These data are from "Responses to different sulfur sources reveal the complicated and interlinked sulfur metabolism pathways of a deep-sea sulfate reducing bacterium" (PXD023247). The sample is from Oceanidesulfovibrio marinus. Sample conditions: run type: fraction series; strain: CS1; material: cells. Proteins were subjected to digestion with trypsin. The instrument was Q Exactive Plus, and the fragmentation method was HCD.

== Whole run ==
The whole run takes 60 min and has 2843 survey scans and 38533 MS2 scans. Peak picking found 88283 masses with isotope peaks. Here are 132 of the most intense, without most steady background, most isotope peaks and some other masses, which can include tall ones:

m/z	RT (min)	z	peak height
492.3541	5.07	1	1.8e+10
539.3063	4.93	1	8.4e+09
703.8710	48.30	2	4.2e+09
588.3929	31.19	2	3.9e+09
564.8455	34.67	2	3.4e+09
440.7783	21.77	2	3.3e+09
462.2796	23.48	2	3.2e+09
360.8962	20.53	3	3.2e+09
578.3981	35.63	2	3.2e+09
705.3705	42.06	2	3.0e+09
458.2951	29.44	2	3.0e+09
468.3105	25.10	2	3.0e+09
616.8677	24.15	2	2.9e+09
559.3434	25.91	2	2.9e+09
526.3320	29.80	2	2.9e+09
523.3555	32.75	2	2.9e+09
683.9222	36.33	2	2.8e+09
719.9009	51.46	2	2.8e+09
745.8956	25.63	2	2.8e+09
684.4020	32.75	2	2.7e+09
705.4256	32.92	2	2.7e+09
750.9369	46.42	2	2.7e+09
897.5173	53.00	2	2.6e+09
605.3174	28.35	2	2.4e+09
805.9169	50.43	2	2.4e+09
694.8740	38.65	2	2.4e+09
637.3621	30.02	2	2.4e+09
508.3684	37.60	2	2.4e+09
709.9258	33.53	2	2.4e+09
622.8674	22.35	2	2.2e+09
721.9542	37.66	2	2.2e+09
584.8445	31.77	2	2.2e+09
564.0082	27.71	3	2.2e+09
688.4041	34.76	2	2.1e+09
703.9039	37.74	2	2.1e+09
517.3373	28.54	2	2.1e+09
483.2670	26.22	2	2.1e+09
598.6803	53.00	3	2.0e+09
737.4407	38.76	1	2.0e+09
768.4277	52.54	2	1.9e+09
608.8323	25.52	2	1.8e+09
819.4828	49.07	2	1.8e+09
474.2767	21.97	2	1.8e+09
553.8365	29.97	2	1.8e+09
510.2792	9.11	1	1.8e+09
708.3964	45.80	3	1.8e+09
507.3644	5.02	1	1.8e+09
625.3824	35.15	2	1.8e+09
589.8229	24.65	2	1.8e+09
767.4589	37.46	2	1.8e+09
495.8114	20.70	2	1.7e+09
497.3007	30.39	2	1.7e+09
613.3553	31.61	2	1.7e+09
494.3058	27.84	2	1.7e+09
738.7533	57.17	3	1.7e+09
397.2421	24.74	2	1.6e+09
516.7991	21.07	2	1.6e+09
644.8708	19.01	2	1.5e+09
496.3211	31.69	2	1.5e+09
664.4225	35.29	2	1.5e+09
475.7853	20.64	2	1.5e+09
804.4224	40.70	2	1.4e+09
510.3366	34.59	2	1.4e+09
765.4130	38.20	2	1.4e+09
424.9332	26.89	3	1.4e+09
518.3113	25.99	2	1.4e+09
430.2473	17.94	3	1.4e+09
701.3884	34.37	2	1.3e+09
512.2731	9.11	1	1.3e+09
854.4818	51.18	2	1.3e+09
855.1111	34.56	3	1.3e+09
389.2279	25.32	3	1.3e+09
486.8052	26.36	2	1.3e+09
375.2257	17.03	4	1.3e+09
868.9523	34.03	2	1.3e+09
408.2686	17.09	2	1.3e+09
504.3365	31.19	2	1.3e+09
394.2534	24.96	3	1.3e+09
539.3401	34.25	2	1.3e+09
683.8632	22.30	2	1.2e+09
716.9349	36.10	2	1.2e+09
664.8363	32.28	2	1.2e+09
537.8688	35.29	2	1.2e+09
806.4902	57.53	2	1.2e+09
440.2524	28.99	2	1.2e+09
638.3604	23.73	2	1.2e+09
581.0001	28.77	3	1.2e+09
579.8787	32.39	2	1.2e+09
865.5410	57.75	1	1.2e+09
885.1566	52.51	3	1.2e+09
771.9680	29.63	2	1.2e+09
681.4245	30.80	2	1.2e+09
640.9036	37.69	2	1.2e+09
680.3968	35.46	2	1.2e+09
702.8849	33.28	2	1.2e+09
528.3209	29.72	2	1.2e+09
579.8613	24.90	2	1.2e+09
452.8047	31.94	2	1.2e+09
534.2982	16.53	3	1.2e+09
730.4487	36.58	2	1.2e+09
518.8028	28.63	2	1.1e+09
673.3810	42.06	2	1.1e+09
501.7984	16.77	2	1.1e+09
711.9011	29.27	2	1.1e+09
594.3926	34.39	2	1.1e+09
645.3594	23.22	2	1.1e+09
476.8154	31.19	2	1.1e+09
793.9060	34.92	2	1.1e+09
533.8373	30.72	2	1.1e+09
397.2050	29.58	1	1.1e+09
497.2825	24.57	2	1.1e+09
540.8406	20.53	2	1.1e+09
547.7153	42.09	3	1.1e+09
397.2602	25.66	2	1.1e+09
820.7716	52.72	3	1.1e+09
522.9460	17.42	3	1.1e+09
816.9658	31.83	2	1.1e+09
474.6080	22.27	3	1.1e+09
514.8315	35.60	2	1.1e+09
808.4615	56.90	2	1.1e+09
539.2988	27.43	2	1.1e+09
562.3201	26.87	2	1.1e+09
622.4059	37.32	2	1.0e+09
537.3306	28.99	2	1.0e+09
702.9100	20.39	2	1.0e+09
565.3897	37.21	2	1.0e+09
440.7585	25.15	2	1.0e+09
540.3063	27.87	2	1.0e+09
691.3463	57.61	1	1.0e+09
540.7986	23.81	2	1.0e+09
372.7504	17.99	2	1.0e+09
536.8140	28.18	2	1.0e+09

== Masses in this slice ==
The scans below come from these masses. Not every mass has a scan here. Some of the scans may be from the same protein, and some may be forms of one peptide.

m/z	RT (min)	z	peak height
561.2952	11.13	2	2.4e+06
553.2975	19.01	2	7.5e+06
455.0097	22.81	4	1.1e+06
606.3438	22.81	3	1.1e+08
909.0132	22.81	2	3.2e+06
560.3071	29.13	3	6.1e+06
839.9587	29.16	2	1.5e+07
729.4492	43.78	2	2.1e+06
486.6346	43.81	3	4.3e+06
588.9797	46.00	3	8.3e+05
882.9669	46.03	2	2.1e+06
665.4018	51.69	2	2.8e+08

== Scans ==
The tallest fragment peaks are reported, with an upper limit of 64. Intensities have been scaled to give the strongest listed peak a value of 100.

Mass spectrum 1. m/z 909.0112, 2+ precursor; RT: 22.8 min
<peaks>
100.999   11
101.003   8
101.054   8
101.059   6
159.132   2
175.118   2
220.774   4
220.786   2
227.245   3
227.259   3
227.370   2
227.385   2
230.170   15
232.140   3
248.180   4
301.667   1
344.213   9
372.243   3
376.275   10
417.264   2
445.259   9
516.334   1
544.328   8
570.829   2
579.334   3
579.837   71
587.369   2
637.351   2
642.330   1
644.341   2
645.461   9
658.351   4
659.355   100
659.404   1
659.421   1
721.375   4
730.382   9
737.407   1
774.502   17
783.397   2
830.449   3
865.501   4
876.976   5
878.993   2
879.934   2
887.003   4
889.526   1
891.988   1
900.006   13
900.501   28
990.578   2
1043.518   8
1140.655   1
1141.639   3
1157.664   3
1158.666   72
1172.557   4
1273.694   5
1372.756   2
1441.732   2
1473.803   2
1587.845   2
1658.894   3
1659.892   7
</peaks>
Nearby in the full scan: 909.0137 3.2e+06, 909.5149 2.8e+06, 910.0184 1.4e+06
Peak assignments: 659.355 = b4; 1158.666 = y8; 579.837 = y8^2; 900.501 = p-NH3^2; 774.502 = y4; 230.170 = whole tag; 900.006 = p-H2O^2; 376.275 = y1; 445.259 = b2; 645.461 = y3; 344.213 = b1; 544.328 = b3; 1043.518 = b8; 1273.694 = y9; 721.375 = b11^2; 1172.557 = b9; 1141.639 = y8-NH3; 1372.756 = y10; 1473.803 = y11; 570.829 = y8-H2O^2; 637.351 = y9^2; 990.578 = y6; 417.264 = a2; 1140.655 = y8-H2O; 516.334 = a3; 889.526 = y5; 642.330 = b4-NH3; 737.407 = y11^2
Hits:
1. (tmt)-NTVDPATDELRK(tmt)	confident, 99%
From: Uncharacterized protein (DQK91_05070, A0A6P1ZL32)

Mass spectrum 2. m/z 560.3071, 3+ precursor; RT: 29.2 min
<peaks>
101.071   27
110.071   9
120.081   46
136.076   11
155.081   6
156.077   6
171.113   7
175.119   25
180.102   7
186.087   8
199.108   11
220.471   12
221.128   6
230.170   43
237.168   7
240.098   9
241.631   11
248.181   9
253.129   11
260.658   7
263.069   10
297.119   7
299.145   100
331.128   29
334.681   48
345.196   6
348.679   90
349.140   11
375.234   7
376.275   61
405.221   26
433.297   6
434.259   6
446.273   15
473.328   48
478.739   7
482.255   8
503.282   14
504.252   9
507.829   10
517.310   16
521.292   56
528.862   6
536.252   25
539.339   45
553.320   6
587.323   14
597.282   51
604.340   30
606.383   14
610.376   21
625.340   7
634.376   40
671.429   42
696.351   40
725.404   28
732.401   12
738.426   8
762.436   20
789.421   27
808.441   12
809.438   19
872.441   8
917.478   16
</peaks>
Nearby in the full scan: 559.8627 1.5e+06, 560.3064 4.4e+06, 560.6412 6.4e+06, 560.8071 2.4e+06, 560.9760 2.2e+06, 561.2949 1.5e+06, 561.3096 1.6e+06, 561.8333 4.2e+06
Peak assignments: 521.292 = b3; 120.081 = imm F; 230.170 = whole tag; 634.376 = b4; 604.340 = y6; 789.421 = y8; 101.071 = imm Q; 175.119 = y1; 762.436 = b5; 917.478 = y9; 517.310 = y5; 446.273 = y4; 606.383 = a4; 503.282 = b3-H2O; 732.401 = y7; 375.234 = y3; 434.259 = b2
Hits:
1. (tmt)-GFSIQQGQSAASLR	confident, 99%
From: Cell division protein FtsZ (ftsZ, A0A6P1ZMH0)

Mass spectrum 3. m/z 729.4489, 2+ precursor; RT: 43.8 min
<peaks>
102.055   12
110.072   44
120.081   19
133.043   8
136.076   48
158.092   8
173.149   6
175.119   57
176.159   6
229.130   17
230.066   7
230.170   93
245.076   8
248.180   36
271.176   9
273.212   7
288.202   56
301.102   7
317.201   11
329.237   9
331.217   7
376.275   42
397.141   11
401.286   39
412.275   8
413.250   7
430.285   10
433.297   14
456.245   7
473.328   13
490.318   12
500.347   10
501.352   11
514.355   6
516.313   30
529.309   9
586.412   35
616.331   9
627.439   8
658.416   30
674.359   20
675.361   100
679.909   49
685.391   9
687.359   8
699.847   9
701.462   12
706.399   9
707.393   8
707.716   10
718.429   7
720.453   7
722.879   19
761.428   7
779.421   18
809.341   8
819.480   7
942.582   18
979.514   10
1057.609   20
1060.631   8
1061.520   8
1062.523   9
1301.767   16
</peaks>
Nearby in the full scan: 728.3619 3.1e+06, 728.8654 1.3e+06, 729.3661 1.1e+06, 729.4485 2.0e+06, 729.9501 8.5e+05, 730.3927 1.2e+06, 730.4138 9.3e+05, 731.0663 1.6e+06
Peak assignments: 230.170 = whole tag; 175.119 = y1; 288.202 = y2; 401.286 = y3; 516.313 = y4; 1057.609 = b8; 942.582 = b7; 271.176 = y2-NH3; 529.309 = b8^2; 627.439 = b4; 158.092 = y1-NH3; 514.355 = b3
Hits:
1. (tmt)-KGVLSLDDLIR	leaning, 80%
From: NADH dehydrogenase FAD-containing subunit (E8L03_01905, A0ABX6NAZ2), if the peptide is right

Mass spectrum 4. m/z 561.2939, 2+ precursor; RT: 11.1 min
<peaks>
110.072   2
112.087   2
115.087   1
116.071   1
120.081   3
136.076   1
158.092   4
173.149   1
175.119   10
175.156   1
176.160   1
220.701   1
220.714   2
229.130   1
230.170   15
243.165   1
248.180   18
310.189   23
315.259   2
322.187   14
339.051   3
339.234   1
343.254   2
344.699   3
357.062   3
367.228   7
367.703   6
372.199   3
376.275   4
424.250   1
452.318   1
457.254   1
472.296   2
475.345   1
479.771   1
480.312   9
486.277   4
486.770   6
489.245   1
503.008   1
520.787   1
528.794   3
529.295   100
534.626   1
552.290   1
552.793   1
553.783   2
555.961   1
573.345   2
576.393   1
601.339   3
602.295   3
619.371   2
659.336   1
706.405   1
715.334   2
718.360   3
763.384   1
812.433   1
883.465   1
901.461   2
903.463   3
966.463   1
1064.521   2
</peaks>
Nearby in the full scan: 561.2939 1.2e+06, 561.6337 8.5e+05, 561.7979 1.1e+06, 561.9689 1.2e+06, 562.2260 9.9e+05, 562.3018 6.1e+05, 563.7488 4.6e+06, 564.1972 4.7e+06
Peak assignments: 529.295 = p-CH4SO^2; 230.170 = whole tag; 175.119 = y1; 158.092 = y1-NH3; 601.339 = b3; 112.087 = imm R-NH3; 343.254 = b1; 573.345 = a3; 715.334 = y6-CH4SO; 472.296 = b2; 315.259 = a1; 229.130 = y2-NH3; 812.433 = b5-CH4SO; 457.254 = y4-CH4SO; 552.793 = p-H2O^2 isotope; 552.290 = p-H2O^2
Hits:
1. (tmt)-IEEM(ox)QAR	fairly confident, 90%
From: NADH dehydrogenase FAD-containing subunit (E8L03_01905, A0ABX6NAZ2)

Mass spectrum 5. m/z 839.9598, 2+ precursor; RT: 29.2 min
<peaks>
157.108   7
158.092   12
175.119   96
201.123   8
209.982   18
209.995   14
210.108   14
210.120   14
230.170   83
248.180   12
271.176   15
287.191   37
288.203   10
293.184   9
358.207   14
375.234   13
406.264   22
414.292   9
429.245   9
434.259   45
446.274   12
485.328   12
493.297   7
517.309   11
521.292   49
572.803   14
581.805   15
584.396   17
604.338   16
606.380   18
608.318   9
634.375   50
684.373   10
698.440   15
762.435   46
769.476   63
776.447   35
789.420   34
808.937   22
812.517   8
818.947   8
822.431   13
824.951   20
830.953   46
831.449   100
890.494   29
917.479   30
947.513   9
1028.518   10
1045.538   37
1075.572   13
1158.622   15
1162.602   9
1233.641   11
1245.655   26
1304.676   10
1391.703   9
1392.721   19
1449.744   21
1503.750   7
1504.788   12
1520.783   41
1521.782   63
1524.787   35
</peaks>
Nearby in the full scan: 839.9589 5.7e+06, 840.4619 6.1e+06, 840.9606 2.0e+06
Same neutral mass as scan 2, in a different charge state and at about the same time. Shared peaks include scan 2's b5, y1, y3, y4, y5, y6, y8 and y9.
Peak assignments: 831.449 = p-NH3^2; 175.119 = y1; 230.170 = whole tag; 634.375 = b4; 521.292 = b3; 830.953 = p-H2O^2; 762.435 = b5; 434.259 = b2; 287.191 = b1; 1045.538 = y10; 789.420 = y8; 917.479 = y9; 890.494 = b6; 1245.655 = y12; 406.264 = a2; 1392.721 = y13; 606.380 = a4; 604.338 = y6; 271.176 = y2-NH3; 1158.622 = y11; 358.207 = y3-NH3; 1075.572 = b8; 375.234 = y3; 1504.788 = b13; 446.274 = y4; 158.092 = y1-NH3; 517.309 = y5; 1233.641 = b10; 1304.676 = b11; 288.203 = y2; 1028.518 = y10-NH3; 1162.602 = b9; 1391.703 = b12; 947.513 = b7; 429.245 = y4-NH3; 201.123 = int. SI; 493.297 = a3; 157.108 = y1-H2O
Hits:
1. (tmt)-GFSIQQGQSAASLR	confident, 99%
From: Cell division protein FtsZ (ftsZ, A0A6P1ZMH0)

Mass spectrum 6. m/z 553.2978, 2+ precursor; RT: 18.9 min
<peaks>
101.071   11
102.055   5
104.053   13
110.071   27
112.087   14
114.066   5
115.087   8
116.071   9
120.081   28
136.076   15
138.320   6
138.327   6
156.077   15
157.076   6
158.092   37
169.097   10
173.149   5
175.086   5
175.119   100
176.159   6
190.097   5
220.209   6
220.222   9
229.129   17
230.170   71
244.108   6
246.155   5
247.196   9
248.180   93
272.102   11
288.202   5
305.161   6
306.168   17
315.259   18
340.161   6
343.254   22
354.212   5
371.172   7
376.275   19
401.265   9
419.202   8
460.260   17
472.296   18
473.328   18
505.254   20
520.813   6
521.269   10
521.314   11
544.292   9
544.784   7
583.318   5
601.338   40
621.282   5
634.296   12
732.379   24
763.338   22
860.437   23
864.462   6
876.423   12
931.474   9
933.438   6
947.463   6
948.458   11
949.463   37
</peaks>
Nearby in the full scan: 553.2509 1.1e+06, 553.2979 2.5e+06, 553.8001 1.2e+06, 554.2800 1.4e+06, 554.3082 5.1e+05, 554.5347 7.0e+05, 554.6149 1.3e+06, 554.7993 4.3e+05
Against scan 4, the neutral mass is about 15.99 Da lighter. The peaks in common include that scan's b1, b2, b3 and y1.
Peak assignments: 175.119 = y1; 230.170 = whole tag; 601.338 = b3; 158.092 = y1-NH3; 732.379 = b4; 860.437 = b5; 763.338 = y6; 343.254 = b1; 505.254 = y4; 315.259 = a1; 472.296 = b2; 229.129 = y2-NH3; 112.087 = imm R-NH3; 104.053 = imm M; 634.296 = y5; 101.071 = imm Q; 931.474 = b6; 544.292 = p-H2O^2; 544.784 = p-NH3^2; 102.055 = imm E; 246.155 = y2
Hits:
1. (tmt)-IEEMQAR	confident, 99%
From: NADH dehydrogenase FAD-containing subunit (E8L03_01905, A0ABX6NAZ2)

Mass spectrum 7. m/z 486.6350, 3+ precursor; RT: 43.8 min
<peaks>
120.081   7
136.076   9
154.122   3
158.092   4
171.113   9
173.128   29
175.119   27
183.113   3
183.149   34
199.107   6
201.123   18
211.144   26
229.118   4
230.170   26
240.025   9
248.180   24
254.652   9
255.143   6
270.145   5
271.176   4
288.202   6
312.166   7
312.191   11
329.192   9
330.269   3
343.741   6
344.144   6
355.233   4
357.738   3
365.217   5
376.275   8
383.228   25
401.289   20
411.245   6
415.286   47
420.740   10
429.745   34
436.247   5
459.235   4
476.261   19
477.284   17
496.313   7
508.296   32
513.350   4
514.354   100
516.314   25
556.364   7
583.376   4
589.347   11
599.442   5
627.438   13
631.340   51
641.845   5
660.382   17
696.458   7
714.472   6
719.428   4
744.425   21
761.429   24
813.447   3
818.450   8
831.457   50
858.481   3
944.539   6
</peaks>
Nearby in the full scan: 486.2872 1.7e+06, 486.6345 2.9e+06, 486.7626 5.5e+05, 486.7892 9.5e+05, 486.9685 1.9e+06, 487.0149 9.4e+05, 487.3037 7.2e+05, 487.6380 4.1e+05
Peak assignments: 514.354 = b3; 631.340 = y5; 831.457 = y7; 415.286 = b2; 173.128 = int. LS-CO; 175.119 = y1; 230.170 = whole tag; 516.314 = y4; 744.425 = y6; 401.289 = y3; 201.123 = int. LS; 627.438 = b4; 696.458 = b5-H2O; 714.472 = b5; 288.202 = y2; 944.539 = y8; 344.144 = int. LDD; 599.442 = a4; 158.092 = y1-NH3; 271.176 = y2-NH3; 229.118 = int. LD; 330.269 = a1; 357.738 = b5^2; 813.447 = y7-H2O; 183.113 = int. LS-H2O
Hits:
1. K(tmt)GVLSLDDLIR	confident, 99%
From: NADH dehydrogenase FAD-containing subunit (E8L03_01905, A0ABX6NAZ2)

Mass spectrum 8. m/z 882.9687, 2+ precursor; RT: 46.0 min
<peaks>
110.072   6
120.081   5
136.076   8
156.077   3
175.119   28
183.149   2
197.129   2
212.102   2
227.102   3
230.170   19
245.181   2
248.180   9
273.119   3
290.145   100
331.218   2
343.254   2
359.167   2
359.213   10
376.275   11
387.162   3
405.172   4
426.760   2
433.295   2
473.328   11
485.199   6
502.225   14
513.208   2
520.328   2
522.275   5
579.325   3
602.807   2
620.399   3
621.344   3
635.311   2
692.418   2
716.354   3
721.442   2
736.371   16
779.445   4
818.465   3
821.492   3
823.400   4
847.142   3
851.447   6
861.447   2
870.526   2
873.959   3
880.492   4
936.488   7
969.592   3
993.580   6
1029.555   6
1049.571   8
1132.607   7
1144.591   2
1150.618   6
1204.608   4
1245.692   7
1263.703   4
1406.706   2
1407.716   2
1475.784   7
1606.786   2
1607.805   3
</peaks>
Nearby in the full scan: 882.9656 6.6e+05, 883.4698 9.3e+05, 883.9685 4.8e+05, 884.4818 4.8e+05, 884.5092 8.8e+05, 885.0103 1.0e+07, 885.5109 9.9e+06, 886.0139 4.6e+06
Peak assignments: 290.145 = y2; 175.119 = y1; 230.170 = whole tag; 736.371 = b4; 502.225 = y4; 359.213 = b1; 1049.571 = b7; 136.076 = imm Y; 936.488 = b6; 1475.784 = b11; 1132.607 = b8-H2O; 1245.692 = b9-H2O; 485.199 = y4-NH3; 1029.555 = y9; 1150.618 = b8; 522.275 = b2; 823.400 = b5; 405.172 = y3; 1263.703 = b9; 621.344 = b3; 873.959 = p-H2O^2; 716.354 = y6; 387.162 = y3-H2O; 273.119 = y2-NH3; 331.218 = a1; 1144.591 = y10; 1407.716 = y12 isotope; 1406.706 = y12
Hits:
1. (tmt)-EYVDSLITIPN(deam)DR	confident, 99%
From: Cell division protein FtsZ (ftsZ, A0A6P1ZMH0)

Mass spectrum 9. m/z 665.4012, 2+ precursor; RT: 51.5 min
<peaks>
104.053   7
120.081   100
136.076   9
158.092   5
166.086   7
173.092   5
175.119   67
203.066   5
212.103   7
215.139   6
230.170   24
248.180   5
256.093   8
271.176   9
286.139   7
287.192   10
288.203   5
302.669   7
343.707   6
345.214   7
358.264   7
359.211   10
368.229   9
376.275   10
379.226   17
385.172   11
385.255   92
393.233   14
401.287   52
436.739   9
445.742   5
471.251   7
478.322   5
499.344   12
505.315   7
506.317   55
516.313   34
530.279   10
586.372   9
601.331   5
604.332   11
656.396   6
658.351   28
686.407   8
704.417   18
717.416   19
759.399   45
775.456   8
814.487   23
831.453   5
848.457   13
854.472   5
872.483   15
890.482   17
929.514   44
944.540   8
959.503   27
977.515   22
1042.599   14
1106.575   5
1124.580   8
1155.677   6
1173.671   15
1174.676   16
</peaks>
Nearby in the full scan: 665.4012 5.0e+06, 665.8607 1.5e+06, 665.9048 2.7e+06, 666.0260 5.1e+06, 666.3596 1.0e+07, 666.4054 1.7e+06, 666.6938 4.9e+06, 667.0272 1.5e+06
Relative to scan 7, this peptide measures about 128.10 Da lighter. Shared peaks include scan 7's y1, y2, y3, y4, y7 and y8. Shifted by that mass: scan 7's b2 to 287.192 (b1 here), b4 to 499.344 (b3 here), b5 to 586.372 (b4 here).
Peak assignments: 175.119 = y1; 401.287 = y3; 929.514 = b7; 516.313 = y4; 230.170 = whole tag; 814.487 = b6; 1042.599 = b8; 499.344 = b3; 287.192 = b1; 271.176 = y2-NH3; 586.372 = b4; 944.540 = y8; 358.264 = a2; 656.396 = p-H2O^2; 1155.677 = b9; 288.203 = y2; 158.092 = y1-NH3; 831.453 = y7
Hits:
1. (tmt)-GVLSLDDLIR	confident, 99%
From: NADH dehydrogenase FAD-containing subunit (E8L03_01905, A0ABX6NAZ2)
Looks chimeric with: (tmt)-YIPTADSFLTGTDPLR/3 at m/z 666.03, with 385.255 = y3; 506.317 = b2; 601.331 = y5; 658.351 = y6; 704.417 = b4; 759.399 = y7; 775.456 = b5; 872.483 = y8; 890.482 = b6; 977.515 = b7; 1124.580 = b8

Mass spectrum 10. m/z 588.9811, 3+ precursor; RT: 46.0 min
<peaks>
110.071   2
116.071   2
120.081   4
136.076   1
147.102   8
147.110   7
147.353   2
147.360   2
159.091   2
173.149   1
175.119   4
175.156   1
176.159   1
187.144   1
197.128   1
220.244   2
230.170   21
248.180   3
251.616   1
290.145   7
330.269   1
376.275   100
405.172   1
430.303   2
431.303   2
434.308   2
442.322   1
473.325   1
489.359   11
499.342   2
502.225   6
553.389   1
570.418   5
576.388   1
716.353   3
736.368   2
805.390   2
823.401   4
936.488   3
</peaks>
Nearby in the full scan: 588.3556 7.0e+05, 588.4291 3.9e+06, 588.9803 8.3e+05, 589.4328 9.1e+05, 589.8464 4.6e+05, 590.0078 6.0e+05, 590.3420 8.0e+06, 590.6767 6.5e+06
The same neutral mass as scan 8, at another charge and at about the same time. The peaks in common include scan 8's b4, b5, b6, y1, y2, y3, y4 and y6.
Peak assignments: 230.170 = whole tag; 290.145 = y2; 502.225 = y4; 175.119 = y1; 823.401 = b5; 936.488 = b6; 716.353 = y6; 736.368 = b4; 805.390 = b5-H2O; 405.172 = y3; 251.616 = y4^2; 136.076 = imm Y
Hits:
1. (tmt)-EYVDSLITIPN(deam)DR	confident, 99%
From: Cell division protein FtsZ (ftsZ, A0A6P1ZMH0)

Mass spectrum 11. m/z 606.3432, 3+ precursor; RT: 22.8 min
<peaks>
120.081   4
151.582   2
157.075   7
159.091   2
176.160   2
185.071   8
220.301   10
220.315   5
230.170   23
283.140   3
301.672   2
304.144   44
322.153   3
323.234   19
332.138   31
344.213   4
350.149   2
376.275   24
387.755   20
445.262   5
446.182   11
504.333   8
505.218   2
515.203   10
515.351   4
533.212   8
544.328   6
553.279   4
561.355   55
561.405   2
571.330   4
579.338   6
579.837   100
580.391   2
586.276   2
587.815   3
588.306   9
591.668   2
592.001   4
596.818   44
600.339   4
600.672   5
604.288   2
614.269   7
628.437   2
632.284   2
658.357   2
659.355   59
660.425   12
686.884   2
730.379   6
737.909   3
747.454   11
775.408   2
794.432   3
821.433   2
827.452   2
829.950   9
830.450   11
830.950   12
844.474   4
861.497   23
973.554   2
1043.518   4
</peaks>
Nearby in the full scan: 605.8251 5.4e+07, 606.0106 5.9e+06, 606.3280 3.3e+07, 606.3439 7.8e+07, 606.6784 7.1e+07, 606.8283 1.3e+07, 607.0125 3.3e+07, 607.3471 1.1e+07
The same neutral mass as scan 1, in a different charge state and at about the same time. Recurring here: that scan's b1, b2, b3, b4, b8, y1 and y8^2.
Peak assignments: 579.837 = y8^2; 659.355 = b4; 376.275 = y1; 230.170 = whole tag; 387.755 = y4^2; 323.234 = y3^2; 544.328 = b3; 445.262 = b2; 600.672 = p-NH3^3; 515.351 = y2-NH3; 344.213 = b1; 1043.518 = b8; 600.339 = p-H2O^3; 628.437 = y3-NH3; 827.452 = b6; 686.884 = y10^2; 973.554 = y6-NH3
Hits:
1. (tmt)-NTVDPATDELRK(tmt)	confident, 99%
From: Uncharacterized protein (DQK91_05070, A0A6P1ZL32)

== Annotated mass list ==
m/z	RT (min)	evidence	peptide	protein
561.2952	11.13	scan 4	(tmt)-IEEM(ox)QAR	NADH dehydrogenase FAD-containing subunit (A0ABX6NAZ2)
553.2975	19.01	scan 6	(tmt)-IEEMQAR	NADH dehydrogenase FAD-containing subunit (A0ABX6NAZ2)
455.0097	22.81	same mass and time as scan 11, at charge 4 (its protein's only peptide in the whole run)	(tmt)-NTVDPATDELRK(tmt)	Uncharacterized protein (A0A6P1ZL32) (rests on one peptide)
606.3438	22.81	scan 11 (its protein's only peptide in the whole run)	(tmt)-NTVDPATDELRK(tmt)	Uncharacterized protein (A0A6P1ZL32) (rests on one peptide)
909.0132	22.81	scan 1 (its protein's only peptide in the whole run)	(tmt)-NTVDPATDELRK(tmt)	Uncharacterized protein (A0A6P1ZL32) (rests on one peptide)
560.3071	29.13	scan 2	(tmt)-GFSIQQGQSAASLR	ftsZ
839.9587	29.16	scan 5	(tmt)-GFSIQQGQSAASLR	ftsZ
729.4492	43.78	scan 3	(tmt)-KGVLSLDDLIR (uncertain)	NADH dehydrogenase FAD-containing subunit (A0ABX6NAZ2), if the peptide is right
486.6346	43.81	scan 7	K(tmt)GVLSLDDLIR	NADH dehydrogenase FAD-containing subunit (A0ABX6NAZ2)
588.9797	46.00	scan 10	(tmt)-EYVDSLITIPN(deam)DR	ftsZ
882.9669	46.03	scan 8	(tmt)-EYVDSLITIPN(deam)DR	ftsZ
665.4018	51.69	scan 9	(tmt)-GVLSLDDLIR	NADH dehydrogenase FAD-containing subunit (A0ABX6NAZ2)

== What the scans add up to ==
- Scans 2, 5, 8 and 10: 2 peptides of Cell division protein FtsZ (ftsZ, A0A6P1ZMH0). These scans cover residues 156-168 and 328-341 of its 434 residues.
- Scans 4, 6, 7 and 9: 3 peptides of NADH dehydrogenase FAD-containing subunit (E8L03_01905, A0ABX6NAZ2). These scans cover residues 20-26 and 123-133 of its 186 residues. Scan 3 may belong here too.